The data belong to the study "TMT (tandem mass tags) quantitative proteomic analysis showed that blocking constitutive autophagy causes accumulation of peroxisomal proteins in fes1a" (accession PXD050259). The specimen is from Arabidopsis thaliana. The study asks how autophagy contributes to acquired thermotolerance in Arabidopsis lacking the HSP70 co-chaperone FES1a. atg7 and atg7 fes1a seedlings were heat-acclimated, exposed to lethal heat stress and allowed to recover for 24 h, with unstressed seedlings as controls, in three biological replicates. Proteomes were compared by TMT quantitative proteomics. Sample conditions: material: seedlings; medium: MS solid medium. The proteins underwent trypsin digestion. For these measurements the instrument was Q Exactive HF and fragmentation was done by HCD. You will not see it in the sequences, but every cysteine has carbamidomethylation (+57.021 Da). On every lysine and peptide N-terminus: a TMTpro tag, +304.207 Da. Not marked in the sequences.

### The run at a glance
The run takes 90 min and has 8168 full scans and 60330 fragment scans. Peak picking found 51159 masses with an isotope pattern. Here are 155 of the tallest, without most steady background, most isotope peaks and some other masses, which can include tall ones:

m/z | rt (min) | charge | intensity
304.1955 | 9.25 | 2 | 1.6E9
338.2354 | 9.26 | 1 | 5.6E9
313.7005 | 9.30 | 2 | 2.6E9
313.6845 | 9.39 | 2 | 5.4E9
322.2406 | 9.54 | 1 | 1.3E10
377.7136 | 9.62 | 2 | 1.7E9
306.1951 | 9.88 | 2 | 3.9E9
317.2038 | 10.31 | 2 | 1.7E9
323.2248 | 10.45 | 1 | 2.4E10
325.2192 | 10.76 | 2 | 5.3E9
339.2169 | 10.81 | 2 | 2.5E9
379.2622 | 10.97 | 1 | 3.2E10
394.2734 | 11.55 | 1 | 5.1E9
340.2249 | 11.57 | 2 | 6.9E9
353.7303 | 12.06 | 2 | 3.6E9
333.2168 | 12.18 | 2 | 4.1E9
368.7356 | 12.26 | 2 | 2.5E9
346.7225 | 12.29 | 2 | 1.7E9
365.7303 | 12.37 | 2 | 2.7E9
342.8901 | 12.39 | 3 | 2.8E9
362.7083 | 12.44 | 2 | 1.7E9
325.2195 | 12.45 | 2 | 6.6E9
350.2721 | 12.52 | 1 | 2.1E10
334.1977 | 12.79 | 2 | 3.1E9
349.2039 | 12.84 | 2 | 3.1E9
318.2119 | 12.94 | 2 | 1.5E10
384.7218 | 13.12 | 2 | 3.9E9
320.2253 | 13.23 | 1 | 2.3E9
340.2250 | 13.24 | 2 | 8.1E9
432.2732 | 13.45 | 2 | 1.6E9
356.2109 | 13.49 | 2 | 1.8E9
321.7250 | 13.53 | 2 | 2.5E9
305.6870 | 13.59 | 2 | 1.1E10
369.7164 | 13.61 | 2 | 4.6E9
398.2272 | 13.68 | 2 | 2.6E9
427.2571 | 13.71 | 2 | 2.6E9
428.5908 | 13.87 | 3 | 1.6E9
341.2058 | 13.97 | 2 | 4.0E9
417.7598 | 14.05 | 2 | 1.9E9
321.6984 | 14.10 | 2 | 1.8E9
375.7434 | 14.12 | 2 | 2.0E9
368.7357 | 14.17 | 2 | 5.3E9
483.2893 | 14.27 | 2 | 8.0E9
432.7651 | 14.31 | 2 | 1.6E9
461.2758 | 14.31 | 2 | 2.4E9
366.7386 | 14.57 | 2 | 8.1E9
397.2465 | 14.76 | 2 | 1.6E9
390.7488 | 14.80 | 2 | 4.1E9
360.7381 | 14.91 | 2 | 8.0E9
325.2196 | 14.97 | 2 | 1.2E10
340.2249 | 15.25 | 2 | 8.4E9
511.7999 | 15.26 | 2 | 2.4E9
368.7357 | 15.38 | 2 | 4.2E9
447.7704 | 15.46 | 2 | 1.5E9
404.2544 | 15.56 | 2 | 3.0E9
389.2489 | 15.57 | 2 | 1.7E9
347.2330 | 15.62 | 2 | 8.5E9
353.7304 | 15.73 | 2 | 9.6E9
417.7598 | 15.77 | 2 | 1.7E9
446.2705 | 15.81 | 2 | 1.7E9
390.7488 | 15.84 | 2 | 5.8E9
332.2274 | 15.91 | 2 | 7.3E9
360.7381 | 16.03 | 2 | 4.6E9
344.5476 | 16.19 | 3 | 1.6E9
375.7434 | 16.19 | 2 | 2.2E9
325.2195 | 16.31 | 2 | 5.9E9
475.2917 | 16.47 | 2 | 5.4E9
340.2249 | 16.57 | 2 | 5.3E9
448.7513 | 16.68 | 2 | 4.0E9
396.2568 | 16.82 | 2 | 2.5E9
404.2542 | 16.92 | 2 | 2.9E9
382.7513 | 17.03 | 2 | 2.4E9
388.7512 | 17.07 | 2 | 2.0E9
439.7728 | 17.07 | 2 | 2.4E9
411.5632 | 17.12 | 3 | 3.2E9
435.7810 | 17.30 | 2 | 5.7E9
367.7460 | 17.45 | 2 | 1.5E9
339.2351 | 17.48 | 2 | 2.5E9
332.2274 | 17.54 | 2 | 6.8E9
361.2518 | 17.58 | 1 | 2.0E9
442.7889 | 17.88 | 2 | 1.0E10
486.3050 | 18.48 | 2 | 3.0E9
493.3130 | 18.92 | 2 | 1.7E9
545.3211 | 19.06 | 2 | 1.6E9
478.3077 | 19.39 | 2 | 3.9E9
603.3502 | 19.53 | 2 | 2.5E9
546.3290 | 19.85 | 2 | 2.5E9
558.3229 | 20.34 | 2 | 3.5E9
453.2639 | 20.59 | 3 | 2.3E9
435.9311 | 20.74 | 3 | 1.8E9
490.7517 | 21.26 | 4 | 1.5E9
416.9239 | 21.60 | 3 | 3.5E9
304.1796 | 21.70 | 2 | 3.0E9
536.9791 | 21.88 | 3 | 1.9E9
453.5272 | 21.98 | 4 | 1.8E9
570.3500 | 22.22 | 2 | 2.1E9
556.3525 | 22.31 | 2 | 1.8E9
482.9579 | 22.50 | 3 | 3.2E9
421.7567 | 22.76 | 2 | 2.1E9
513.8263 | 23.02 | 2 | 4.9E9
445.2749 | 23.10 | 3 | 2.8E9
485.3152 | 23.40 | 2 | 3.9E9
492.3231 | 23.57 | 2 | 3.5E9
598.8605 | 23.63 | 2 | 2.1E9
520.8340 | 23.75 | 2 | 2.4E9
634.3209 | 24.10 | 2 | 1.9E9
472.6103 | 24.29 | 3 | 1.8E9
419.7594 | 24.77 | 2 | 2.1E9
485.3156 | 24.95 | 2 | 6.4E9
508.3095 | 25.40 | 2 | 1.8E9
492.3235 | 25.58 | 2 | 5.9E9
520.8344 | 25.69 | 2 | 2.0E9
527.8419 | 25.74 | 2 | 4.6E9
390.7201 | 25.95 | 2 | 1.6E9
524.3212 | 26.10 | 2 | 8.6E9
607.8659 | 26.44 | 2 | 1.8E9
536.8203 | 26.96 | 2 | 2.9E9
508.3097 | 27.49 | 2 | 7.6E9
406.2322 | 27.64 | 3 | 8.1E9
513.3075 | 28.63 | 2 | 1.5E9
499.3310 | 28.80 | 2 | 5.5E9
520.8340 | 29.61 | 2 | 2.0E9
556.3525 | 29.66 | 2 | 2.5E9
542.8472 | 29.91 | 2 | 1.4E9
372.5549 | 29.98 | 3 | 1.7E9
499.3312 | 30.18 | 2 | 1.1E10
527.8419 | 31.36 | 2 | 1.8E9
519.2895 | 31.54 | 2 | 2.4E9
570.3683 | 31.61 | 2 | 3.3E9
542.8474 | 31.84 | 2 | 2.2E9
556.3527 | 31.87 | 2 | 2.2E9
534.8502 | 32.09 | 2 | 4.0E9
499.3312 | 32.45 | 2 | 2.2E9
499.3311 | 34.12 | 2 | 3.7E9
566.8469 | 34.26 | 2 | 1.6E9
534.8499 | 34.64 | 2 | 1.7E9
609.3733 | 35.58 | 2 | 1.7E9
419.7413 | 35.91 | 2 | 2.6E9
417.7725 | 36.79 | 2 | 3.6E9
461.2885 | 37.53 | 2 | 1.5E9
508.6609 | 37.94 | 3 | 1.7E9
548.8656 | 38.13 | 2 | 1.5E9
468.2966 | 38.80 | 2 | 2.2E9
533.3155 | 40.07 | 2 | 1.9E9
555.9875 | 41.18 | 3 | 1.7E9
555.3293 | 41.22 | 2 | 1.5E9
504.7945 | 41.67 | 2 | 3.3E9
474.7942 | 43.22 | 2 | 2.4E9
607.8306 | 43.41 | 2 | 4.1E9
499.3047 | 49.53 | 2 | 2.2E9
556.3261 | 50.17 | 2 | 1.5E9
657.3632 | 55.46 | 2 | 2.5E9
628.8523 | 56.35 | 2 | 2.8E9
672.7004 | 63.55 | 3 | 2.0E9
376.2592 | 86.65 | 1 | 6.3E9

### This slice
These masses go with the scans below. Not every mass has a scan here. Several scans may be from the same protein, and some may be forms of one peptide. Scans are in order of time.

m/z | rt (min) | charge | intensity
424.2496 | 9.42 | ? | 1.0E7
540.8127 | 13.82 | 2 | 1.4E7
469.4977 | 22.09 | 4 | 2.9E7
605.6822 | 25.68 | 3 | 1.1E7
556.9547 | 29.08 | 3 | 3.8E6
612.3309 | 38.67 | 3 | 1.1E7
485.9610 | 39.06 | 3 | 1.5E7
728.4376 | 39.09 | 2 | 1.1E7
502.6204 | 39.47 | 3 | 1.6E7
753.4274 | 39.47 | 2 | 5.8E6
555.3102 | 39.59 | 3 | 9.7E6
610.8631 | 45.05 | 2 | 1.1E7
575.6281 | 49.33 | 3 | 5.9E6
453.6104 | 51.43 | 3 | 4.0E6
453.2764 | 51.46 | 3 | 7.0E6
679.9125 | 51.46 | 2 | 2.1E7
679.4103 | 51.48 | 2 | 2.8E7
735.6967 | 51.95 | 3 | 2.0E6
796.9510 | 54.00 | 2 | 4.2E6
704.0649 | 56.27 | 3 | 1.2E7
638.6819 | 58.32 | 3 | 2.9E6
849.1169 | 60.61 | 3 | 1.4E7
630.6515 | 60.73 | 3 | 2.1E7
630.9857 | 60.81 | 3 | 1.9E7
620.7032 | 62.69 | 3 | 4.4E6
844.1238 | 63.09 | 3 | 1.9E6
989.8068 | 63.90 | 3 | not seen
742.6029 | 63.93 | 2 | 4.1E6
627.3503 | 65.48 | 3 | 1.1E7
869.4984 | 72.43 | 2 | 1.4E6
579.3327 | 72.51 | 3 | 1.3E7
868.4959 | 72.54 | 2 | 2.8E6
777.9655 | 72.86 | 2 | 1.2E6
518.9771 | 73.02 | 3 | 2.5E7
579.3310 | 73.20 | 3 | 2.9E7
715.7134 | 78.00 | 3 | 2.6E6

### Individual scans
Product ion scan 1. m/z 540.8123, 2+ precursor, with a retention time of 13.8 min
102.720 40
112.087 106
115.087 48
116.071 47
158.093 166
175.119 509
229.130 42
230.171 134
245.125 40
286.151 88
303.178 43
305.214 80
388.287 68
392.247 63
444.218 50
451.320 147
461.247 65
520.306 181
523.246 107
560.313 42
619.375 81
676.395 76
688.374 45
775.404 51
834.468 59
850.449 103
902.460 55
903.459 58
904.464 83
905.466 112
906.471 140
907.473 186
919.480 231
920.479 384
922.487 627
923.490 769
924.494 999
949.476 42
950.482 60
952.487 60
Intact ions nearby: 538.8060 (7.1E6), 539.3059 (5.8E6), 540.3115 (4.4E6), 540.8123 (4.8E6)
Peptide call: SQVGTGAR picked at isotope +1
Probability: 0.99
From: Peptide chain release factor APG3, chloroplastic (APG3, Q8RX79)
Explained peaks: 112.09 -> imm. R-NH3; 158.09 -> y(1)-NH3; 175.12 -> y(1); 229.13 -> y(2)-NH3; 286.15 -> y(3)-NH3; 303.18 -> y(3); 305.21 -> intact tag; 392.25 -> b(1); 444.22 -> y(5)-NH3; 461.25 -> y(5); 520.31 -> b(2); 560.31 -> y(6); 619.38 -> b(3); 676.40 -> b(4); 688.37 -> y(7); 834.47 -> b(6)

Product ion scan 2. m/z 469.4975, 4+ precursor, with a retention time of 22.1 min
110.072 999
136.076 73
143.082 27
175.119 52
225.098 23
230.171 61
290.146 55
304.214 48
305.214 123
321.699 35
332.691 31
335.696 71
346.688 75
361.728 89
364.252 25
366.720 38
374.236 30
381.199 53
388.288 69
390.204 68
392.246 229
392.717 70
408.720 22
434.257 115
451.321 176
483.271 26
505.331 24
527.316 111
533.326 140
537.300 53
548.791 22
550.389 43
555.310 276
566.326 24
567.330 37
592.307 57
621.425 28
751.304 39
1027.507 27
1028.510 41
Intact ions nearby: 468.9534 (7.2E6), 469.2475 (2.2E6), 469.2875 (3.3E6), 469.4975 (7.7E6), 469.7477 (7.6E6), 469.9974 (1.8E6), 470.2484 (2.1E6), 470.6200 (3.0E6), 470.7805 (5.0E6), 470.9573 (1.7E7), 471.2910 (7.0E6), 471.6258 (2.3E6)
Peptide call: SYHSMAGDDRK
Probability: 0.99
From: Thiohydroximate-O-sulfate sulfur/sulfate-lyase (nitrile-forming) NSP5 (NSP5, Q93XW5)
Explained peaks: 110.07 -> imm. H; 136.08 -> imm. Y; 225.10 -> int. HS; 304.21 -> y(2)++; 305.21 -> intact tag; 346.69 -> b(3)++; 361.73 -> y(3)++; 364.25 -> a(1); 381.20 -> b(4)-H2O++; 390.20 -> b(4)++; 392.25 -> b(1); 451.32 -> y(1); 483.27 -> y(6)++; 527.32 -> a(2); 537.30 -> b(2)-H2O; 548.79 -> y(7)++; 555.31 -> b(2); 592.31 -> y(8)++

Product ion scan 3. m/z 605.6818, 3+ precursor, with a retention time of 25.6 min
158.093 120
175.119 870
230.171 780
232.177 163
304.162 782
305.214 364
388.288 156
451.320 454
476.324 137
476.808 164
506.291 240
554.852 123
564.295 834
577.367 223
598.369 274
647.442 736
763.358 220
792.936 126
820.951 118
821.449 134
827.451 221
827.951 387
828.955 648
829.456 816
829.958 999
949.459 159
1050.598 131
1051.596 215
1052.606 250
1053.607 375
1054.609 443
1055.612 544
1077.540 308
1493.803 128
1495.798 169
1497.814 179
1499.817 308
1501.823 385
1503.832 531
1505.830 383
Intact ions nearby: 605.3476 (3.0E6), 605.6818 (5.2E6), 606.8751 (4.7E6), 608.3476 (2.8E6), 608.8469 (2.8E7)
Peptide call: KGASVGSVSEER picked at isotope +1
Probability: 0.99
From: Peptidyl-prolyl cis-trans isomerase FKBP20-1 (FKBP20-1, Q9M2S7)
Explained peaks: 158.09 -> y(1)-NH3; 175.12 -> y(1); 304.16 -> y(2); 305.21 -> intact tag; 476.81 -> b(4)++; 554.85 -> b(6)++; 598.37 -> b(7)++; 763.36 -> y(7); 949.46 -> y(9)

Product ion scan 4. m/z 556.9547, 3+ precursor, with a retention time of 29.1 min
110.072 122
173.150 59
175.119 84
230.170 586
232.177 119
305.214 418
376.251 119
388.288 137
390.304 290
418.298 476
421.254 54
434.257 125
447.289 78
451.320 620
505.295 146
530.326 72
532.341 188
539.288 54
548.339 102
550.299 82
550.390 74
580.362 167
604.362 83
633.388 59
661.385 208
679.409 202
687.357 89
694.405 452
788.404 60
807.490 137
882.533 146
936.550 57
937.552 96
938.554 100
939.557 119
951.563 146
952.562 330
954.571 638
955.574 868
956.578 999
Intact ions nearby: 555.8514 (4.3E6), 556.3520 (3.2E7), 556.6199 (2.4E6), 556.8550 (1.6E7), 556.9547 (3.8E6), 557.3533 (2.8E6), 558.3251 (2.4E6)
Peptide call: AATM(ox)NATHEVFR picked at isotope +1
Probability: 0.90
From: Inorganic phosphate transporter 1-1 (PHT1-1, Q8VYM2) (or a close relative)
Explained peaks: 110.07 -> imm. H; 175.12 -> y(1); 305.21 -> intact tag; 376.25 -> b(1); 421.25 -> y(3); 447.29 -> b(2); 530.33 -> b(3)-H2O; 548.34 -> b(3); 550.30 -> y(4); 687.36 -> y(5); 788.40 -> y(6)

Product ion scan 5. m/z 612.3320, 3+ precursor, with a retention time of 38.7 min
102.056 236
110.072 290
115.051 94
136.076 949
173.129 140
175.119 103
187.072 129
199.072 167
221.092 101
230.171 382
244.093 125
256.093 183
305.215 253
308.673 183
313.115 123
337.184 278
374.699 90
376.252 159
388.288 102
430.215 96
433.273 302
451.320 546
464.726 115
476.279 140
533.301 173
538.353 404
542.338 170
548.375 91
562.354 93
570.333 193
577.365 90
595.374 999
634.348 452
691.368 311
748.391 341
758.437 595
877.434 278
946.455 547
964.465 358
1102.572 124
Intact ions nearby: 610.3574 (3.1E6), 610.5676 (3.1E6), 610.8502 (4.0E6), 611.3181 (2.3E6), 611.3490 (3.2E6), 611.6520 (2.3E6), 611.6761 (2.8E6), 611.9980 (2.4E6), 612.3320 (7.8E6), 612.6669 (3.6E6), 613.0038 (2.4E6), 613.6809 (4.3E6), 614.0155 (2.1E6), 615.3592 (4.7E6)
Peptide call: GNGTGGESIYGSK
Probability: 0.99
From: Peptidyl-prolyl cis-trans isomerase CYP18-3 (CYP18-3, P34790) (or a close relative)
Explained peaks: 102.06 -> imm. E; 115.05 -> int. GG; 136.08 -> imm. Y; 187.07 -> int. GE; 221.09 -> int. YG; 244.09 -> int. GGE; 305.22 -> intact tag; 451.32 -> y(1); 476.28 -> b(2); 533.30 -> b(3); 538.35 -> y(2); 577.37 -> y(3)-H2O; 595.37 -> y(3); 634.35 -> b(4); 691.37 -> b(5); 748.39 -> b(6); 758.44 -> y(4); 877.43 -> b(7); 946.46 -> b(8)-H2O; 964.47 -> b(8)

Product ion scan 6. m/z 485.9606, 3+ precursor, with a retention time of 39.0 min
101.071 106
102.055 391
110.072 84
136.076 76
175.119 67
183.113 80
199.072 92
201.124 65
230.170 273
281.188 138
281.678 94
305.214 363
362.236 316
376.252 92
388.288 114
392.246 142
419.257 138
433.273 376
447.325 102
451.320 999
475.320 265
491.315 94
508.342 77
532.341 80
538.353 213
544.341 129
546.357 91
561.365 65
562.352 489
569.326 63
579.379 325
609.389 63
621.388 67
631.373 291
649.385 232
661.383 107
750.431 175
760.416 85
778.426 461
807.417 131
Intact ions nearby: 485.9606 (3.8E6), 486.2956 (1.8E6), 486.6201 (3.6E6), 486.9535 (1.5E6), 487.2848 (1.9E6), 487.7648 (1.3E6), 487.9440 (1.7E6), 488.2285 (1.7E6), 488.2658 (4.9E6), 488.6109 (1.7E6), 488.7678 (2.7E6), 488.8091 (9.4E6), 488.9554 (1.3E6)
Peptide call: GISSEVQK
Probability: 0.99
From: NEDD8-activating enzyme E1 regulatory subunit AXR1 (AXR1, P42744)
Explained peaks: 101.07 -> imm. Q; 102.06 -> imm. E; 183.11 -> int. IS-H2O; 201.12 -> int. IS; 281.68 -> y(2)-NH3++; 305.21 -> intact tag; 362.24 -> b(1); 447.33 -> a(2); 451.32 -> y(1); 475.32 -> b(2); 544.34 -> b(3)-H2O; 561.37 -> y(2)-H2O; 562.35 -> b(3); 579.38 -> y(2); 621.39 -> a(4); 631.37 -> b(4)-H2O; 649.39 -> b(4); 750.43 -> a(5); 760.42 -> b(5)-H2O; 778.43 -> b(5)

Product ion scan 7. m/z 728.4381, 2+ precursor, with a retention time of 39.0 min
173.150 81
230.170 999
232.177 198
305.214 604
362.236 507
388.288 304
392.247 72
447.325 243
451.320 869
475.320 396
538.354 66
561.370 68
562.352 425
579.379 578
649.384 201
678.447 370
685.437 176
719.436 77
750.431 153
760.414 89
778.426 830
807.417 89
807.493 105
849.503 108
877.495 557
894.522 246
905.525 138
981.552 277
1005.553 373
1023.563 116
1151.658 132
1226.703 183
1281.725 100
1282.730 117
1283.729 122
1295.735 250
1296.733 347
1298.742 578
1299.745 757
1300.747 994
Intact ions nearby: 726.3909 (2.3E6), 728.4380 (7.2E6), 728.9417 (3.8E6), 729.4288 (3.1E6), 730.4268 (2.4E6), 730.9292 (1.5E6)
The same neutral mass as scan 6, at another charge and at about the same time. Shared peaks include scan 6's b(1), b(2), b(3), b(4), b(5), y(1) and y(2).
Peptide call: GISSEVQK
Probability: 0.99
From: NEDD8-activating enzyme E1 regulatory subunit AXR1 (AXR1, P42744)
Explained peaks: 305.21 -> intact tag; 362.24 -> b(1); 447.33 -> a(2); 451.32 -> y(1); 475.32 -> b(2); 561.37 -> y(2)-H2O; 562.35 -> b(3); 579.38 -> y(2); 649.38 -> b(4); 678.45 -> y(3); 719.44 -> p-H2O++; 750.43 -> a(5); 760.41 -> b(5)-H2O; 778.43 -> b(5); 807.49 -> y(4); 849.50 -> a(6); 877.50 -> b(6); 894.52 -> y(5); 981.55 -> y(6); 1005.55 -> b(7)

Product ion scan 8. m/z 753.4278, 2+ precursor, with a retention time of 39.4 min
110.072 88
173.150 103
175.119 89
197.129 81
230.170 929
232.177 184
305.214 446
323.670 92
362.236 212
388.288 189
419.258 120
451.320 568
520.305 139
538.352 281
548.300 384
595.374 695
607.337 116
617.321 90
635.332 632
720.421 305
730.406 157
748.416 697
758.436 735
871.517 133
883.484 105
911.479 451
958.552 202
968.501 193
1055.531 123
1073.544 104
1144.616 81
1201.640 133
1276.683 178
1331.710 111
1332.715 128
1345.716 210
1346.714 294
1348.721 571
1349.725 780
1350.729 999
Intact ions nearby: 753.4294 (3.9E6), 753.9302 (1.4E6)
Compared with scan 5, this peptide measures about 329.13 Da lighter. Shared peaks include that scan's y(1), y(2), y(3) and y(4). Moved by the same mass: that scan's b(5) to 362.24 (b(1) here), b(6) to 419.26 (b(2) here), b(7) to 548.30 (b(3) here), b(8) to 635.33 (b(4) here).
Peptide call: GGESIYGSK
Probability: 0.99
From: Peptidyl-prolyl cis-trans isomerase CYP18-3 (CYP18-3, P34790) (or a close relative)
Explained peaks: 305.21 -> intact tag; 362.24 -> b(1); 419.26 -> b(2); 451.32 -> y(1); 520.31 -> a(3); 538.35 -> y(2); 548.30 -> b(3); 595.37 -> y(3); 607.34 -> a(4); 617.32 -> b(4)-H2O; 635.33 -> b(4); 720.42 -> a(5); 730.41 -> b(5)-H2O; 748.42 -> b(5); 758.44 -> y(4); 871.52 -> y(5); 883.48 -> a(6); 911.48 -> b(6); 958.55 -> y(6); 968.50 -> b(7); 1055.53 -> b(8); 1144.62 -> y(8)

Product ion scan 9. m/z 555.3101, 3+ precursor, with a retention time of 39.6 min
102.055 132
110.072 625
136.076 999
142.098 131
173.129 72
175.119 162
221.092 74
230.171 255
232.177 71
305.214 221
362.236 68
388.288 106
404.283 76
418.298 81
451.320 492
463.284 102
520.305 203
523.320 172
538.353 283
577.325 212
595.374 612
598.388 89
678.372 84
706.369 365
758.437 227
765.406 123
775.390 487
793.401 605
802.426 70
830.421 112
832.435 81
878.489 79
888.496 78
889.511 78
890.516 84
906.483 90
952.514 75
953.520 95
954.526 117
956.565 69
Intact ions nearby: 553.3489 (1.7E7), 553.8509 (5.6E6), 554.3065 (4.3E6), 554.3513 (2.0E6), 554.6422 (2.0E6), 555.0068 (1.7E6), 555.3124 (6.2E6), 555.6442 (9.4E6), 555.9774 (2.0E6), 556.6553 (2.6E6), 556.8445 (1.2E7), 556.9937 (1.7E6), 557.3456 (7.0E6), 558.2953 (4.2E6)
Against scan 8, this peptide measures about 158.07 Da heavier. Recurring here: that scan's b(1), y(1), y(2), y(3) and y(4). Shifted by that mass: scan 8's b(2) to 577.33 (b(4) here), b(3) to 706.37 (b(5) here), b(4) to 793.40 (b(6) here), b(5) to 906.48 (b(7) here).
Peptide call: GTGGESIYGSK
Probability: 0.99
From: Peptidyl-prolyl cis-trans isomerase CYP18-3 (CYP18-3, P34790) (or a close relative)
Explained peaks: 102.06 -> imm. E; 136.08 -> imm. Y; 221.09 -> int. YG; 305.21 -> intact tag; 362.24 -> b(1); 451.32 -> y(1); 463.28 -> b(2); 520.31 -> b(3); 538.35 -> y(2); 577.33 -> b(4); 595.37 -> y(3); 678.37 -> a(5); 706.37 -> b(5); 758.44 -> y(4); 765.41 -> a(6); 775.39 -> b(6)-H2O; 793.40 -> b(6); 878.49 -> a(7); 906.48 -> b(7)

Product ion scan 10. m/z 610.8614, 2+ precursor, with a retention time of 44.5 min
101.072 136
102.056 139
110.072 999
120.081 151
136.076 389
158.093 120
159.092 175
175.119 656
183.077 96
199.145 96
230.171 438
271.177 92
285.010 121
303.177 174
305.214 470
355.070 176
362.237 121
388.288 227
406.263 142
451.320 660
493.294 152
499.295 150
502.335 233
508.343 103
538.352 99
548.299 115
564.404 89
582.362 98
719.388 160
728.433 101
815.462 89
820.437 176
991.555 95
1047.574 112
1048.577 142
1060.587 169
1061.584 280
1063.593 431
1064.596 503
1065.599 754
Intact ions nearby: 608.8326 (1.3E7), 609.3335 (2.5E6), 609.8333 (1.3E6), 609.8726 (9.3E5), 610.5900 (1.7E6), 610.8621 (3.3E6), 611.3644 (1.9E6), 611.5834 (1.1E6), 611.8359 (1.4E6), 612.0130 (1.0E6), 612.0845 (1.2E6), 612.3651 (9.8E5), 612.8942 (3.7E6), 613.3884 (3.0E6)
Peptide call: TSPETILR
Probability: 0.99
From: Outer envelope protein 80, chloroplastic (OEP80, Q9C5J8)
Explained peaks: 102.06 -> imm. E; 158.09 -> y(1)-NH3; 175.12 -> y(1); 271.18 -> y(2)-NH3; 305.21 -> intact tag; 406.26 -> b(1); 493.29 -> b(2); 502.34 -> y(4); 719.39 -> b(4); 728.43 -> y(6); 815.46 -> y(7); 820.44 -> b(5)

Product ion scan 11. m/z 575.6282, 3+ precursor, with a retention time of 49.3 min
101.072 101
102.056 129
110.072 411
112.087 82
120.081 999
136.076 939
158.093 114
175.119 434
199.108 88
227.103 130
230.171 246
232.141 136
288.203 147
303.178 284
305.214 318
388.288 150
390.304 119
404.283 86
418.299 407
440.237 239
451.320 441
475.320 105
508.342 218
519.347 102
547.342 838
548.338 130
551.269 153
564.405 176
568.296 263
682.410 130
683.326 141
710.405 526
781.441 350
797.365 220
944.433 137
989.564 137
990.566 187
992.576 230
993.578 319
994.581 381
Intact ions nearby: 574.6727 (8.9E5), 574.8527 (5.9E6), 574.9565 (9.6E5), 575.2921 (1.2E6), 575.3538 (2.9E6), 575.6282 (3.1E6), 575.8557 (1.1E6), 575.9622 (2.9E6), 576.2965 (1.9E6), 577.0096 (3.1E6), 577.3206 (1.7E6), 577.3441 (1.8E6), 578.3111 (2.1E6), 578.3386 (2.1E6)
Peptide call: LEYAFNDQHAGR
Probability: 0.99
From: Outer envelope protein 80, chloroplastic (OEP80, Q9C5J8)
Explained peaks: 101.07 -> imm. Q; 102.06 -> imm. E; 110.07 -> imm. H; 112.09 -> imm. R-NH3; 120.08 -> imm. F; 136.08 -> imm. Y; 158.09 -> y(1)-NH3; 175.12 -> y(1); 232.14 -> y(2); 303.18 -> y(3); 305.21 -> intact tag; 390.30 -> a(1); 418.30 -> b(1); 440.24 -> y(4); 519.35 -> a(2); 547.34 -> b(2); 551.27 -> y(5)-NH3; 568.30 -> y(5); 682.41 -> a(3); 683.33 -> y(6); 710.41 -> b(3); 781.44 -> b(4); 797.37 -> y(7); 944.43 -> y(8)

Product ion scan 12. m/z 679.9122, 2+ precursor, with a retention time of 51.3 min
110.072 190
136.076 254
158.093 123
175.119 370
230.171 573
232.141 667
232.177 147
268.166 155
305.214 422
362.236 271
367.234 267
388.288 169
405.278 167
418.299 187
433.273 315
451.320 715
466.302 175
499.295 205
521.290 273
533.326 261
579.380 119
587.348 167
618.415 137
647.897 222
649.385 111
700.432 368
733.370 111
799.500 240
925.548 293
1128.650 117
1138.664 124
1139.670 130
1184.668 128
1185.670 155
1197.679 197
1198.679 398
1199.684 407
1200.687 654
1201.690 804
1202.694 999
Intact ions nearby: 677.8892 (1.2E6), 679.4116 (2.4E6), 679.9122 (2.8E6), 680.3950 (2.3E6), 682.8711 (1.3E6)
Peptide call: GAPGLVVVEGR picked at isotope +1
Probability: 0.99
From: Thiohydroximate-O-sulfate sulfur/sulfate-lyase (nitrile-forming) NSP5 (NSP5, Q93XW5)
Explained peaks: 158.09 -> y(1)-NH3; 175.12 -> y(1); 232.14 -> y(2); 268.17 -> int. PGL; 305.21 -> intact tag; 362.24 -> b(1); 367.23 -> int. PGLV; 405.28 -> a(2); 433.27 -> b(2); 466.30 -> int. PGLVV; 587.35 -> b(4); 700.43 -> b(5); 799.50 -> b(6); 925.55 -> y(9)

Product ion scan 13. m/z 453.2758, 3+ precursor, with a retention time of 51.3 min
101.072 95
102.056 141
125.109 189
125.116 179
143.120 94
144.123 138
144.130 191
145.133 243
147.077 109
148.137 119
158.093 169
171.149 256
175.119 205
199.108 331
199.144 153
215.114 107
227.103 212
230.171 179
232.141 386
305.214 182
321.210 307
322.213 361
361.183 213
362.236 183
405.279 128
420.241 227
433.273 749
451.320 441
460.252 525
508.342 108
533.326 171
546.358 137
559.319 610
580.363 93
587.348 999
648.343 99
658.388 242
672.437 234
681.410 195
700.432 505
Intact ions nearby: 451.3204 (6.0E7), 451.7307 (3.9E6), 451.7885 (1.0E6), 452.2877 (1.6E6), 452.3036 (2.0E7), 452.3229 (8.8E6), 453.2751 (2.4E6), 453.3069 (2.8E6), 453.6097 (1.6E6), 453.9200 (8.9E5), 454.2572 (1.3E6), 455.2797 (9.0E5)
Peptide call: GAPGLVVVEGR
Probability: 0.99
From: Thiohydroximate-O-sulfate sulfur/sulfate-lyase (nitrile-forming) NSP5 (NSP5, Q93XW5)
Explained peaks: 102.06 -> imm. E; 158.09 -> y(1)-NH3; 171.15 -> int. VV-CO; 175.12 -> y(1); 199.14 -> int. VV; 215.11 -> y(2)-NH3; 232.14 -> y(2); 305.21 -> intact tag; 361.18 -> y(3); 362.24 -> b(1); 405.28 -> a(2); 433.27 -> b(2); 460.25 -> y(4); 559.32 -> y(5); 587.35 -> b(4); 658.39 -> y(6); 672.44 -> a(5); 700.43 -> b(5)

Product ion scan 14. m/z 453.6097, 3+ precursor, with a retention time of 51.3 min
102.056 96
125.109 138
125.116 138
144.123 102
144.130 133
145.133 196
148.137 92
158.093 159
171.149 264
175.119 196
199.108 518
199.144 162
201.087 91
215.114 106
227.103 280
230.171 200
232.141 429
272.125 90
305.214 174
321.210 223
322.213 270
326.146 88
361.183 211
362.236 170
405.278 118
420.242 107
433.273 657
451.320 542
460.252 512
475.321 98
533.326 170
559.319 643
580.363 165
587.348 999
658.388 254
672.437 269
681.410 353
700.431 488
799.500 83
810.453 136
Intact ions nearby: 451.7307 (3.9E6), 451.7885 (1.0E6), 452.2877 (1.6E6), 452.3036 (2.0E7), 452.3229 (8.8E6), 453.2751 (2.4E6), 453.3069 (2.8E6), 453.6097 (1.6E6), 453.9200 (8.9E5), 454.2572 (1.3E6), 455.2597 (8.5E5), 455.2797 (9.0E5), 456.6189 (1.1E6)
Peptide call: GAPGLVVVEGR picked at isotope +1
Probability: 0.99
From: Thiohydroximate-O-sulfate sulfur/sulfate-lyase (nitrile-forming) NSP5 (NSP5, Q93XW5)
Explained peaks: 102.06 -> imm. E; 158.09 -> y(1)-NH3; 171.15 -> int. VV-CO; 175.12 -> y(1); 199.14 -> int. VV; 215.11 -> y(2)-NH3; 232.14 -> y(2); 305.21 -> intact tag; 361.18 -> y(3); 362.24 -> b(1); 405.28 -> a(2); 433.27 -> b(2); 460.25 -> y(4); 559.32 -> y(5); 587.35 -> b(4); 658.39 -> y(6); 672.44 -> a(5); 700.43 -> b(5); 799.50 -> b(6)

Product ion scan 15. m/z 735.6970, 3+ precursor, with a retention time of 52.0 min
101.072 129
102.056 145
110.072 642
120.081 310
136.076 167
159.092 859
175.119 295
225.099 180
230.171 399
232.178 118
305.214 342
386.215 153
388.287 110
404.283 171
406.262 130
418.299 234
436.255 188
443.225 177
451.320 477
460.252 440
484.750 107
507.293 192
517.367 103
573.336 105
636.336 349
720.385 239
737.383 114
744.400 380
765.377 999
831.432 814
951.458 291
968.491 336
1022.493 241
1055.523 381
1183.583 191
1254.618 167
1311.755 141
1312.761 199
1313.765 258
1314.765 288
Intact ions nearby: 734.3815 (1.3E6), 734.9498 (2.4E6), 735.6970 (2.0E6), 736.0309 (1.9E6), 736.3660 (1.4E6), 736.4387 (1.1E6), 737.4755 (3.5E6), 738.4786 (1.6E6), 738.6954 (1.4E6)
Peptide call: MAEEWAQSHSGNLPSTR
Probability: 0.99
From: NEDD8-activating enzyme E1 regulatory subunit AXR1 (AXR1, P42744)
Explained peaks: 101.07 -> imm. Q; 102.06 -> imm. E; 110.07 -> imm. H; 159.09 -> imm. W; 175.12 -> y(1); 225.10 -> int. SH; 305.21 -> intact tag; 436.26 -> b(1); 443.23 -> y(4)-NH3; 460.25 -> y(4); 484.75 -> y(9)++; 507.29 -> b(2); 573.34 -> y(5); 636.34 -> b(3); 737.38 -> a(4); 744.40 -> y(7); 765.38 -> b(4); 831.43 -> y(8); 951.46 -> b(5); 968.49 -> y(9); 1022.49 -> b(6); 1055.52 -> y(10); 1183.58 -> y(11); 1254.62 -> y(12)

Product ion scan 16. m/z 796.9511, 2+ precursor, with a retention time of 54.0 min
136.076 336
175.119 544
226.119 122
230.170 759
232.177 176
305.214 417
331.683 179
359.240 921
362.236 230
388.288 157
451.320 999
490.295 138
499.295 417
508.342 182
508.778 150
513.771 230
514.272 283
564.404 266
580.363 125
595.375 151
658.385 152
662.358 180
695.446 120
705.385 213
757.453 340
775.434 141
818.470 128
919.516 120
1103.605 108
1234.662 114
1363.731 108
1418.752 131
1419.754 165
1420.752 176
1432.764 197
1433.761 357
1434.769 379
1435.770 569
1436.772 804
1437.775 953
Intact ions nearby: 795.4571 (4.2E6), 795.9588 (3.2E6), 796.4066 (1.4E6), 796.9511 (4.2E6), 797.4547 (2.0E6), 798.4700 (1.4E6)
Peptide call: GQSQLTISDIAR
Probability: 0.99
From: Transducin/WD40 repeat-like superfamily protein (TWD40-1, F4J0P2)
Explained peaks: 175.12 -> y(1); 305.21 -> intact tag; 359.24 -> y(3); 362.24 -> b(1); 490.30 -> b(2); 705.39 -> b(4); 775.43 -> y(7); 818.47 -> b(5); 919.52 -> b(6); 1103.61 -> y(10); 1234.66 -> b(9)

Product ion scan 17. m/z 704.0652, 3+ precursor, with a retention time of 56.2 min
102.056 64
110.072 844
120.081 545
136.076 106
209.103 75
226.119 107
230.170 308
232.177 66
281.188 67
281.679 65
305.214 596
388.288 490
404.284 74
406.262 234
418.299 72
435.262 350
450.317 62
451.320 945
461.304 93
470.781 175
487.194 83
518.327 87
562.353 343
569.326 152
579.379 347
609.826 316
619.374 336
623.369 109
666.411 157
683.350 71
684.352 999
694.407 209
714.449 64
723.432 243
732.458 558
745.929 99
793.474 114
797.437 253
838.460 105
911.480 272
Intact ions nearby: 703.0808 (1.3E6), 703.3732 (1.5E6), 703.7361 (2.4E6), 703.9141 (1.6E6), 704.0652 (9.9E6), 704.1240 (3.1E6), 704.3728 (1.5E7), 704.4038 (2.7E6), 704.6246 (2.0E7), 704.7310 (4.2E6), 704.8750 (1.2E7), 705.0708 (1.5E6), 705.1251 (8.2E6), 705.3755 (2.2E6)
Peptide call: VNTLHAYDVVDQK
Probability: 0.99
From: Thiohydroximate-O-sulfate sulfur/sulfate-lyase (nitrile-forming) NSP5 (NSP5, Q93XW5)
Explained peaks: 110.07 -> imm. H; 136.08 -> imm. Y; 209.10 -> int. HA; 281.68 -> y(2)-NH3++; 305.21 -> intact tag; 404.28 -> b(1); 435.26 -> b(5)++; 451.32 -> y(1); 470.78 -> b(6)++; 487.19 -> int. HAYD; 518.33 -> b(2); 562.35 -> y(2)-NH3; 579.38 -> y(2); 609.83 -> b(8)++; 619.37 -> b(3); 694.41 -> y(3); 714.45 -> b(4)-H2O; 732.46 -> b(4); 793.47 -> y(4)

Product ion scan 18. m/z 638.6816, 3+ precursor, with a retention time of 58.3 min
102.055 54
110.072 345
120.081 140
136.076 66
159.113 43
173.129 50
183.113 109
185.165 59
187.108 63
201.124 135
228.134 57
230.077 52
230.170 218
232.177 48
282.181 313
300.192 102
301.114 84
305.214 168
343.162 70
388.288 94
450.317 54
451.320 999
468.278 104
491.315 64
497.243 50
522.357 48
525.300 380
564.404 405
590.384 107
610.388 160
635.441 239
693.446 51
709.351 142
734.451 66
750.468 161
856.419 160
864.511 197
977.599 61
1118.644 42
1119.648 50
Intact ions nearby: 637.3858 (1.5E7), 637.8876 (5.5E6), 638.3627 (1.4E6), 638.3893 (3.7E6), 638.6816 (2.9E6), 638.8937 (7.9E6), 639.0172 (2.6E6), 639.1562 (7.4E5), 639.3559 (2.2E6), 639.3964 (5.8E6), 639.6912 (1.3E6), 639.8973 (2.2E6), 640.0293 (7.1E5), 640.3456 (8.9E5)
Peptide call: GMSEFHEVELK
Probability: 0.99
From: Acyl-acyl carrier protein thioesterase ATL3, chloroplastic (ALT3, Q8W583)
Explained peaks: 102.06 -> imm. E; 110.07 -> imm. H; 120.08 -> imm. F; 305.21 -> intact tag; 451.32 -> y(1); 497.24 -> b(6)++; 564.40 -> y(2); 693.45 -> y(3); 709.35 -> b(4); 856.42 -> b(5)

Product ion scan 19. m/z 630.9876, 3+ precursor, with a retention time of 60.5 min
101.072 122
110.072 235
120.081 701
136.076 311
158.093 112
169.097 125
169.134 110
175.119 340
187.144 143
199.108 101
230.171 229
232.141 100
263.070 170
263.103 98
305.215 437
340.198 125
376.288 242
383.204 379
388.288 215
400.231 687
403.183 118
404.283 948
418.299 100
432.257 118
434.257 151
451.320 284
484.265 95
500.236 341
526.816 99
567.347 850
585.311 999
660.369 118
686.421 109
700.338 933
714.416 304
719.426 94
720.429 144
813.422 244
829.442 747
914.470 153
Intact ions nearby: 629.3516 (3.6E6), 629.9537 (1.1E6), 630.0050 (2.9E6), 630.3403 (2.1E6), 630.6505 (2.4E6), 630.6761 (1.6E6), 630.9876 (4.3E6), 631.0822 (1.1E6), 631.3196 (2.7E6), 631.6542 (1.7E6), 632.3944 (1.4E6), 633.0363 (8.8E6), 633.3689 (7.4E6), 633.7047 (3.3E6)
Peptide call: VYFDM(ox)TIDGQPAGR picked at isotope +1
Probability: 0.99
From: Peptidyl-prolyl cis-trans isomerase CYP18-3 (CYP18-3, P34790)
Explained peaks: 101.07 -> imm. Q; 120.08 -> imm. F; 136.08 -> imm. Y; 158.09 -> y(1)-NH3; 169.10 -> int. PA; 175.12 -> y(1); 232.14 -> y(2); 263.07 -> int. DM(ox); 263.10 -> int. FD; 305.22 -> intact tag; 376.29 -> a(1); 383.20 -> y(4)-NH3; 400.23 -> y(4); 404.28 -> b(1); 567.35 -> b(2); 585.31 -> y(6); 686.42 -> a(3); 700.34 -> y(7); 714.42 -> b(3); 813.42 -> y(8); 829.44 -> b(4); 914.47 -> y(9)

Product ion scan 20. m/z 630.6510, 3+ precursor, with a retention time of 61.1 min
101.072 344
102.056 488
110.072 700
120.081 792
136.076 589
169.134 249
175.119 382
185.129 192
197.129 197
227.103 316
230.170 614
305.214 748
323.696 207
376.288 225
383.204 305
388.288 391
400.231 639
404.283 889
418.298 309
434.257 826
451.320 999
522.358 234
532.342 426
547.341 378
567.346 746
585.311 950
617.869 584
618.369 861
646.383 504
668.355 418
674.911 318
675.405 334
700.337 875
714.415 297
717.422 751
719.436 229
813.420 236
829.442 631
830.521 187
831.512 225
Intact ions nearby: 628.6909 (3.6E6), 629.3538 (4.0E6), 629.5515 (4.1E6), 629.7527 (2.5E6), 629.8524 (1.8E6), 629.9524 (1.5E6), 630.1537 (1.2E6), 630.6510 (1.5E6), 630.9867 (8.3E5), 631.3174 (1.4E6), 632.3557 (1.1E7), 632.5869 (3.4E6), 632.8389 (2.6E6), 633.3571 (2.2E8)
Peptide call: VYFDM(ox)TIDGQPAGR
Probability: 0.99
From: Peptidyl-prolyl cis-trans isomerase CYP18-3 (CYP18-3, P34790)
Explained peaks: 101.07 -> imm. Q; 120.08 -> imm. F; 136.08 -> imm. Y; 175.12 -> y(1); 305.21 -> intact tag; 376.29 -> a(1); 383.20 -> y(4)-NH3; 400.23 -> y(4); 404.28 -> b(1); 567.35 -> b(2); 585.31 -> y(6); 700.34 -> y(7); 714.42 -> b(3); 813.42 -> y(8); 829.44 -> b(4)

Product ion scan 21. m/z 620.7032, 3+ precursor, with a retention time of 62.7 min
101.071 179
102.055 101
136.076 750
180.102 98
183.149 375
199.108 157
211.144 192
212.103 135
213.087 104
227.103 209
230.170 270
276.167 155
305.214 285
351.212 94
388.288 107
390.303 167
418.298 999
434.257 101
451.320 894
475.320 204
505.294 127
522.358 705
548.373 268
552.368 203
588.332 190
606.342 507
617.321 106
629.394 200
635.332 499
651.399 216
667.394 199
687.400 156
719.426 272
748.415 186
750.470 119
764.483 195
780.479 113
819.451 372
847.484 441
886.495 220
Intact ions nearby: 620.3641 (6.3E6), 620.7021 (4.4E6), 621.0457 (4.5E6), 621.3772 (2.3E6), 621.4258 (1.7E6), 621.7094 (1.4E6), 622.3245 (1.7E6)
Peptide call: LPNQEPILEAK
Probability: 0.90
From: Acyl-acyl carrier protein thioesterase ATL3, chloroplastic (ALT3, Q8W583) (or a close relative)
Explained peaks: 101.07 -> imm. Q; 102.06 -> imm. E; 305.21 -> intact tag; 390.30 -> a(1); 418.30 -> b(1); 451.32 -> y(1); 522.36 -> y(2); 629.39 -> b(3); 651.40 -> y(3); 764.48 -> y(4); 886.50 -> b(5)
Likely co-fragmented peptide: EATIQYVEVAK (3+), giving 505.29 -> b(2); 606.34 -> b(3); 719.43 -> b(4); 750.47 -> y(4); 847.48 -> b(5)

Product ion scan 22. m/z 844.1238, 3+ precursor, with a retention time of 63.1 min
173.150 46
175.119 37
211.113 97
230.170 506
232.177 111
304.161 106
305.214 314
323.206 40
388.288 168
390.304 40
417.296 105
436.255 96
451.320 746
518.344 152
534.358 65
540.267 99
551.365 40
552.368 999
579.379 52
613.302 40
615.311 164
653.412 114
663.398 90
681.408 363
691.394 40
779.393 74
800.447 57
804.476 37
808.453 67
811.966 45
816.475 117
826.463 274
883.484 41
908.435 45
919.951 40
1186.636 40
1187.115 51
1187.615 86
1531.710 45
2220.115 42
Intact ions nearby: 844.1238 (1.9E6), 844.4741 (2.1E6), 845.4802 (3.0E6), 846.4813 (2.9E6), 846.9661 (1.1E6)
Peptide call: MVEDEFRNPSVTEIQK
Probability: 0.90
From: NEDD8-activating enzyme E1 regulatory subunit AXR1 (AXR1, P42744)
Explained peaks: 305.21 -> intact tag; 436.26 -> b(1); 451.32 -> y(1); 579.38 -> y(2); 779.39 -> b(4); 804.48 -> y(4)-NH3; 811.97 -> y(11)++; 908.44 -> b(5); 919.95 -> b(13)++

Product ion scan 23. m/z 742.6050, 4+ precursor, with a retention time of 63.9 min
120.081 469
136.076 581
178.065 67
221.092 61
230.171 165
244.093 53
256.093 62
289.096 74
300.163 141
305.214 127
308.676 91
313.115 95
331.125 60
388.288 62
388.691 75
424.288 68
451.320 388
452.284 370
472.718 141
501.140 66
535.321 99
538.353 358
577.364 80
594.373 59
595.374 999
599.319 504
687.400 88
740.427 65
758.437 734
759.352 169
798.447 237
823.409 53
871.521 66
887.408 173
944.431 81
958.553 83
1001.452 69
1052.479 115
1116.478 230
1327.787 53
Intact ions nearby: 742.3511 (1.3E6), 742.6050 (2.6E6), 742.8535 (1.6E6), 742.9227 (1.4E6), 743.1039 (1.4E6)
Peptide call: FM(ox)CQGGDFTAGNGTGGESIYGSK picked at isotope +2
Probability: 0.65
Close rivals: FM(ox)CQGGDFTAGN(deam)GTGGESIYGSK picked at isotope +1, probability 0.35
Deamidation and a 13C precursor both add about 1 Da.
From: Peptidyl-prolyl cis-trans isomerase CYP18-3 (CYP18-3, P34790) (or a close relative)
Explained peaks (first sequence): 120.08 -> imm. F; 136.08 -> imm. Y; 221.09 -> int. YG; 244.09 -> int. GGE; 289.10 -> int. CQ; 305.21 -> intact tag; 331.13 -> int. GGES; 424.29 -> a(1); 451.32 -> y(1); 452.28 -> b(1); 535.32 -> b(2)-CH4SO; 538.35 -> y(2); 577.36 -> y(3)-H2O; 595.37 -> y(3); 599.32 -> b(2); 740.43 -> y(4)-H2O; 758.44 -> y(4); 759.35 -> b(3); 823.41 -> b(4)-CH4SO; 871.52 -> y(5); 887.41 -> b(4); 944.43 -> b(5); 958.55 -> y(6); 1001.45 -> b(6); 1052.48 -> b(7)-CH4SO; 1116.48 -> b(7)

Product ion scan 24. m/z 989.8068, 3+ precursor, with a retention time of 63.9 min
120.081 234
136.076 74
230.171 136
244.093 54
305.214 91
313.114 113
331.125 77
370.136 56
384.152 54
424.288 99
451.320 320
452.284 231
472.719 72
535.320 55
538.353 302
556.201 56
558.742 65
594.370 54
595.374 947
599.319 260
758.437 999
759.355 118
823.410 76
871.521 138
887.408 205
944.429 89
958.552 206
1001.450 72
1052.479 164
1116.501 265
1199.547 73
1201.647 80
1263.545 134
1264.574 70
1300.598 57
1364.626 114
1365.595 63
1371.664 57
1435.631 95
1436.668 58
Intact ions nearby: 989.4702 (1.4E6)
Peptide call: FM(ox)CQGGDFTAGNGTGGESIYGSK picked at isotope +2
Probability: 0.90
Close rivals: FM(ox)CQGGDFTAGN(deam)GTGGESIYGSK picked at isotope +1, probability 0.10
Deamidation and a 13C precursor both add about 1 Da.
From: Peptidyl-prolyl cis-trans isomerase CYP18-3 (CYP18-3, P34790) (or a close relative)
Explained peaks (first sequence): 120.08 -> imm. F; 136.08 -> imm. Y; 244.09 -> int. GGE; 305.21 -> intact tag; 331.13 -> int. GGES; 424.29 -> a(1); 451.32 -> y(1); 452.28 -> b(1); 535.32 -> b(2)-CH4SO; 538.35 -> y(2); 595.37 -> y(3); 599.32 -> b(2); 758.44 -> y(4); 759.36 -> b(3); 823.41 -> b(4)-CH4SO; 871.52 -> y(5); 887.41 -> b(4); 944.43 -> b(5); 958.55 -> y(6); 1001.45 -> b(6); 1052.48 -> b(7)-CH4SO; 1199.55 -> b(8)-CH4SO; 1201.65 -> y(9); 1263.55 -> b(8); 1300.60 -> b(9)-CH4SO; 1435.63 -> b(10)

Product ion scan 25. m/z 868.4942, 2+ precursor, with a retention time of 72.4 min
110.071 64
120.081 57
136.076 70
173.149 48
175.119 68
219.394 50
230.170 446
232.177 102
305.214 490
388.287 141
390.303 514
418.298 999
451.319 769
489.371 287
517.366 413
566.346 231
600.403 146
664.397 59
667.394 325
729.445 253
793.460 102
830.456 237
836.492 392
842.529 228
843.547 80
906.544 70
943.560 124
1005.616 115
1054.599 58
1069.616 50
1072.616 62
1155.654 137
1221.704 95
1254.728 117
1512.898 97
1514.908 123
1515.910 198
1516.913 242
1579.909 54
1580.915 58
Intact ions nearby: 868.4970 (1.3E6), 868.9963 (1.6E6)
Peptide call: IVM(ox)ELYTDK
Probability: 0.99
From: Peptidyl-prolyl cis-trans isomerase CYP18-3 (CYP18-3, P34790) (or a close relative)
Explained peaks: 136.08 -> imm. Y; 305.21 -> intact tag; 390.30 -> a(1); 418.30 -> b(1); 451.32 -> y(1); 489.37 -> a(2); 517.37 -> b(2); 566.35 -> y(2); 600.40 -> b(3)-CH4SO; 664.40 -> b(3); 667.39 -> y(3); 729.45 -> b(4)-CH4SO; 830.46 -> y(4); 836.49 -> p-CH4SO++; 842.53 -> b(5)-CH4SO

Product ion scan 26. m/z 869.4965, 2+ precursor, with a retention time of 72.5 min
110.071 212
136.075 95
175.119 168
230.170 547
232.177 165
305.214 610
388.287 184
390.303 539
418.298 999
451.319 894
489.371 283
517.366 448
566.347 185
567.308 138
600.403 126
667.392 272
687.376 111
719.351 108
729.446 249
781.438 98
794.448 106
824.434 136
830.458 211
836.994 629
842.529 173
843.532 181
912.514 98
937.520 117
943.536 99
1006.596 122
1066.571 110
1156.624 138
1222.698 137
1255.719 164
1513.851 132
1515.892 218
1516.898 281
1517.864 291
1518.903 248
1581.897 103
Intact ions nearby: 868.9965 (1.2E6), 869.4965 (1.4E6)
Peptide call: IVM(ox)ELYTDK picked at isotope +2
Probability: 0.99
From: Peptidyl-prolyl cis-trans isomerase CYP18-3 (CYP18-3, P34790) (or a close relative)
Explained peaks: 136.08 -> imm. Y; 305.21 -> intact tag; 390.30 -> a(1); 418.30 -> b(1); 451.32 -> y(1); 489.37 -> a(2); 517.37 -> b(2); 566.35 -> y(2); 600.40 -> b(3)-CH4SO; 667.39 -> y(3); 729.45 -> b(4)-CH4SO; 830.46 -> y(4); 842.53 -> b(5)-CH4SO; 843.53 -> b(5)-CH4SO M+1; 943.54 -> y(5)

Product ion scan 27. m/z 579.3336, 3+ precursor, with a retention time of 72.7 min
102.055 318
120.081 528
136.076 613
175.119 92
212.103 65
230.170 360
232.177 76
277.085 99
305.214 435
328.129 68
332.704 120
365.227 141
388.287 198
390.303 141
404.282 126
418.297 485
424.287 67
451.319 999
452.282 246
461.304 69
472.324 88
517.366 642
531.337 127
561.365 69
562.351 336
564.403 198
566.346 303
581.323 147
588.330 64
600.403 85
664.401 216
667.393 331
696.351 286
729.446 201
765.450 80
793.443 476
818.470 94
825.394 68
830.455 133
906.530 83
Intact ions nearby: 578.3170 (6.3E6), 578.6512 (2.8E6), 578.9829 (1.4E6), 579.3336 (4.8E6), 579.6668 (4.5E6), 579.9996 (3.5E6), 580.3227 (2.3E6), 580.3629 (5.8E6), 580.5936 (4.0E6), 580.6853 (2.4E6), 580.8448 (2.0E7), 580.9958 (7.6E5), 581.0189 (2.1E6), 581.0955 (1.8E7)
Same neutral mass as scan 25, at another charge and at about the same time. The peaks in common include scan 25's b(1), b(2), b(3), y(1), y(2), y(3) and y(4).
Peptide call: IVM(ox)ELYTDK
Probability: 0.99
From: Peptidyl-prolyl cis-trans isomerase CYP18-3 (CYP18-3, P34790) (or a close relative)
Explained peaks: 102.06 -> imm. E; 136.08 -> imm. Y; 277.09 -> int. M(ox)E; 305.21 -> intact tag; 390.30 -> a(1); 418.30 -> b(1); 451.32 -> y(1); 517.37 -> b(2); 566.35 -> y(2); 600.40 -> b(3)-CH4SO; 664.40 -> b(3); 667.39 -> y(3); 729.45 -> b(4)-CH4SO; 765.45 -> a(4); 793.44 -> b(4); 830.46 -> y(4); 906.53 -> b(5)

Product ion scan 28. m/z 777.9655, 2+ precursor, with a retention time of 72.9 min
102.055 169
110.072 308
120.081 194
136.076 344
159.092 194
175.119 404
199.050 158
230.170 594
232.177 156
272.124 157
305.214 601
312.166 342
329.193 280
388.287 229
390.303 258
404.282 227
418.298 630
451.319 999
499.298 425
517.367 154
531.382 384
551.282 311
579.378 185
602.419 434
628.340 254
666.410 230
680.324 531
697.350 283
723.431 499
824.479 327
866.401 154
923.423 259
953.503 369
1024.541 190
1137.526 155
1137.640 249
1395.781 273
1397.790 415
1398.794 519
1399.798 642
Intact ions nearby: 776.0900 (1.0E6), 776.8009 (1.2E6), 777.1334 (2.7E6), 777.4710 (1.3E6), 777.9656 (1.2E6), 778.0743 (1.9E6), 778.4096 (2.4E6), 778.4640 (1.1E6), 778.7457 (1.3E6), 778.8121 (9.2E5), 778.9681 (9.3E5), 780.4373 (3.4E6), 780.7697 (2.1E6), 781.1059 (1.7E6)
Peptide call: LLAPVEEGLPGR
Probability: 0.99
From: Thiohydroximate-O-sulfate sulfur/sulfate-lyase (nitrile-forming) NSP5 (NSP5, Q93XW5)
Explained peaks: 102.06 -> imm. E; 175.12 -> y(1); 305.21 -> intact tag; 312.17 -> y(3)-NH3; 329.19 -> y(3); 390.30 -> a(1); 418.30 -> b(1); 499.30 -> y(5); 531.38 -> b(2); 602.42 -> b(3); 628.34 -> y(6); 953.50 -> y(9); 1024.54 -> y(10)

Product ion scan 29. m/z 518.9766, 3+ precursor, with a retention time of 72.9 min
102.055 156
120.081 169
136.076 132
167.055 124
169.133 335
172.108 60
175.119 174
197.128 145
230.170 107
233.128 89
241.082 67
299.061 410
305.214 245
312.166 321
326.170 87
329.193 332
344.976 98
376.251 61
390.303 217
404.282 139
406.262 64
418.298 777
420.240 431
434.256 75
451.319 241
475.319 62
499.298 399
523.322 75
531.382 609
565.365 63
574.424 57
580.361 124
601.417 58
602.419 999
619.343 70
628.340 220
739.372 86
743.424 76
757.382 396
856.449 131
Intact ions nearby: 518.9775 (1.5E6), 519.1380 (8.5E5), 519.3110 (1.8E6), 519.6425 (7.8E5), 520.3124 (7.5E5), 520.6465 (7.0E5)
Same neutral mass as scan 28, at another charge and at about the same time. The peaks in common include that scan's b(1), b(2), b(3), y(1), y(3), y(5) and y(6).
Peptide call: LLAPVEEGLPGR
Probability: 0.99
From: Thiohydroximate-O-sulfate sulfur/sulfate-lyase (nitrile-forming) NSP5 (NSP5, Q93XW5)
Explained peaks: 102.06 -> imm. E; 169.13 -> int. PV-CO; 175.12 -> y(1); 197.13 -> int. PV; 305.21 -> intact tag; 312.17 -> y(3)-NH3; 326.17 -> int. PVE; 329.19 -> y(3); 390.30 -> a(1); 418.30 -> b(1); 499.30 -> y(5); 531.38 -> b(2); 574.42 -> a(3); 602.42 -> b(3); 628.34 -> y(6); 739.37 -> y(7)-H2O; 757.38 -> y(7); 856.45 -> y(8)

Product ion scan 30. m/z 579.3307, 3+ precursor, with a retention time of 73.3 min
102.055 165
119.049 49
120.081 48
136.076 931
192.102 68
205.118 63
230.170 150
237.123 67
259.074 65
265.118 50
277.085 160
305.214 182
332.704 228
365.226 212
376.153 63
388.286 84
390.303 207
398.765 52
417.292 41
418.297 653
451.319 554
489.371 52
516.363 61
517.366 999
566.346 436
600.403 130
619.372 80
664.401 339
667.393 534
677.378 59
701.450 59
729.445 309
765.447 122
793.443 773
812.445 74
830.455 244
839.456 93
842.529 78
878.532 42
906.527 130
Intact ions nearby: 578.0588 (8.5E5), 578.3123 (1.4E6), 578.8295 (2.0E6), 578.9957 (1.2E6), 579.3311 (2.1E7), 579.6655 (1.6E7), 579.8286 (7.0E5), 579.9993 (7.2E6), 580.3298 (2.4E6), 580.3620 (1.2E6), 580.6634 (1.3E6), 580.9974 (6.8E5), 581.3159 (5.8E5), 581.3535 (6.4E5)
Same neutral mass as scan 25, in a different charge state. Shared peaks include scan 25's b(1), b(2), b(3), y(1), y(2), y(3) and y(4).
Peptide call: IVM(ox)ELYTDK
Probability: 0.99
From: Peptidyl-prolyl cis-trans isomerase CYP18-3 (CYP18-3, P34790) (or a close relative)
Explained peaks: 102.06 -> imm. E; 136.08 -> imm. Y; 237.12 -> int. YT-CO; 259.07 -> int. M(ox)E-H2O; 265.12 -> int. YT; 277.09 -> int. M(ox)E; 305.21 -> intact tag; 376.15 -> int. VM(ox)E; 390.30 -> a(1); 418.30 -> b(1); 451.32 -> y(1); 489.37 -> a(2); 517.37 -> b(2); 566.35 -> y(2); 600.40 -> b(3)-CH4SO; 664.40 -> b(3); 667.39 -> y(3); 729.45 -> b(4)-CH4SO; 765.45 -> a(4); 793.44 -> b(4); 812.45 -> y(4)-H2O; 830.46 -> y(4); 842.53 -> b(5)-CH4SO; 878.53 -> a(5); 906.53 -> b(5)

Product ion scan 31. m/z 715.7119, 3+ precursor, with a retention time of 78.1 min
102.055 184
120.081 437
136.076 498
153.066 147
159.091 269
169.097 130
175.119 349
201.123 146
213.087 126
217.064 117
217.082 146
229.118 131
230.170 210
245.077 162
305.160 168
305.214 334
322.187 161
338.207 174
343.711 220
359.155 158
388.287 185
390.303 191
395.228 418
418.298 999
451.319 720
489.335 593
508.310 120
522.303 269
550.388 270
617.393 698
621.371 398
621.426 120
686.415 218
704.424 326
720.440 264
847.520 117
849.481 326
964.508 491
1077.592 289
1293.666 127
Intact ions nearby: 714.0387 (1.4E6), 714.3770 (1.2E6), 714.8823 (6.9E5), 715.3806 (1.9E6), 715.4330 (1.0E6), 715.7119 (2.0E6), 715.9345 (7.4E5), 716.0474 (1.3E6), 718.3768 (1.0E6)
Peptide call: LAQSM(ox)SELDEVVTVFR picked at isotope +1
Probability: 0.99
From: Peptide chain release factor APG3, chloroplastic (APG3, Q8RX79)
Explained peaks: 102.06 -> imm. E; 120.08 -> imm. F; 175.12 -> y(1); 201.12 -> int. VT; 217.08 -> int. SE; 229.12 -> int. LD; 245.08 -> int. DE; 305.16 -> y(2)-NH3; 305.21 -> intact tag; 322.19 -> y(2); 390.30 -> a(1); 418.30 -> b(1); 489.34 -> b(2); 522.30 -> y(4); 617.39 -> b(3); 621.37 -> y(5); 686.42 -> b(4)-H2O; 704.42 -> b(4); 720.44 -> y(6); 849.48 -> y(7); 964.51 -> y(8); 1077.59 -> y(9); 1293.67 -> y(11)

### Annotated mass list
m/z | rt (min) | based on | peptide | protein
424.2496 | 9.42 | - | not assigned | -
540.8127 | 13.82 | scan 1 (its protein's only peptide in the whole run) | SQVGTGAR picked at isotope +1 | APG3 (rests on one peptide)
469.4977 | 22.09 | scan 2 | SYHSMAGDDRK | NSP5
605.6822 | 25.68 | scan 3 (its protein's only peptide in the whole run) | KGASVGSVSEER picked at isotope +1 | FKBP20-1 (rests on one peptide)
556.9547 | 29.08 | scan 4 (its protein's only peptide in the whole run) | AATM(ox)NATHEVFR picked at isotope +1 | PHT1-1 (or a close relative) (rests on one peptide)
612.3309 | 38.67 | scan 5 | GNGTGGESIYGSK | CYP18-3 (or a close relative)
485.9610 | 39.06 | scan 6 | GISSEVQK | AXR1
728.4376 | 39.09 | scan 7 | GISSEVQK | AXR1
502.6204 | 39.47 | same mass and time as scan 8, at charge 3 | GGESIYGSK | CYP18-3 (or a close relative)
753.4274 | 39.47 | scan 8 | GGESIYGSK | CYP18-3 (or a close relative)
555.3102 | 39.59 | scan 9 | GTGGESIYGSK | CYP18-3 (or a close relative)
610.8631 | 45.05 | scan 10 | TSPETILR | OEP80
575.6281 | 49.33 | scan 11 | LEYAFNDQHAGR | OEP80
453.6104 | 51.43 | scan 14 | GAPGLVVVEGR picked at isotope +1 | NSP5
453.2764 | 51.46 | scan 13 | GAPGLVVVEGR | NSP5
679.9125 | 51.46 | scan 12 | GAPGLVVVEGR picked at isotope +1 | NSP5
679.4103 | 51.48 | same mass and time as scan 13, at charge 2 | GAPGLVVVEGR | NSP5
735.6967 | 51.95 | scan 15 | MAEEWAQSHSGNLPSTR | AXR1
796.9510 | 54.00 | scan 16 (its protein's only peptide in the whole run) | GQSQLTISDIAR | TWD40-1 (rests on one peptide)
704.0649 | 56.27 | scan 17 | VNTLHAYDVVDQK | NSP5
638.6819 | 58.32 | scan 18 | GMSEFHEVELK | ALT3
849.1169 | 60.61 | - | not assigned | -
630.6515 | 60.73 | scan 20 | VYFDM(ox)TIDGQPAGR | CYP18-3
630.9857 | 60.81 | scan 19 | VYFDM(ox)TIDGQPAGR picked at isotope +1 | CYP18-3
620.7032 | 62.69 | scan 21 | LPNQEPILEAK | ALT3 (or a close relative)
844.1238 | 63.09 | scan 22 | MVEDEFRNPSVTEIQK | AXR1
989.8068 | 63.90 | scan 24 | FM(ox)CQGGDFTAGNGTGGESIYGSK picked at isotope +2 | CYP18-3 (or a close relative)
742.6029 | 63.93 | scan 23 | FM(ox)CQGGDFTAGNGTGGESIYGSK picked at isotope +2 (uncertain) | CYP18-3 (or a close relative)
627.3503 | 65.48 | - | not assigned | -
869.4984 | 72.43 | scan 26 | IVM(ox)ELYTDK picked at isotope +2 | CYP18-3 (or a close relative)
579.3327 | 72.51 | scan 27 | IVM(ox)ELYTDK | CYP18-3 (or a close relative)
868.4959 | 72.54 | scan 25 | IVM(ox)ELYTDK | CYP18-3 (or a close relative)
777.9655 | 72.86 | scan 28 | LLAPVEEGLPGR | NSP5
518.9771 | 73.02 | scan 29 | LLAPVEEGLPGR | NSP5
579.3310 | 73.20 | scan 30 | IVM(ox)ELYTDK | CYP18-3 (or a close relative)
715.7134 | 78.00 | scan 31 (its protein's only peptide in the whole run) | LAQSM(ox)SELDEVVTVFR picked at isotope +1 | APG3 (rests on one peptide)

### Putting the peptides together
- Scans 1 and 31: 2 peptides of Peptide chain release factor APG3, chloroplastic (APG3, Q8RX79). These scans cover residues 90-105 and 351-358 of its 422 residues.
- Scans 2, 12, 13, 14, 17, 28 and 29: 4 peptides of Thiohydroximate-O-sulfate sulfur/sulfate-lyase (nitrile-forming) NSP5 (NSP5, Q93XW5). These scans cover residues 112-134, 147-159 and 174-184 of its 326 residues.
- Scans 5, 8, 9, 19, 20, 23, 24, 25, 26, 27 and 30: 6 peptides of Peptidyl-prolyl cis-trans isomerase CYP18-3 (CYP18-3, P34790). These scans cover residues 6-28 and 67-89 of its 172 residues. 5 of the peptides could also come from a close relative.
- Scans 6, 7, 15 and 22: 3 peptides of NEDD8-activating enzyme E1 regulatory subunit AXR1 (AXR1, P42744). These scans cover residues 233-249, 286-293 and 402-417 of its 540 residues.
- Scans 10 and 11: 2 peptides of Outer envelope protein 80, chloroplastic (OEP80, Q9C5J8). These scans cover residues 336-343 and 712-723 of its 732 residues.
- Scans 18 and 21: 2 peptides of Acyl-acyl carrier protein thioesterase ATL3, chloroplastic (ALT3, Q8W583). These scans cover residues 49-59 and 147-157 of its 190 residues. 1 of the peptides could also come from a close relative.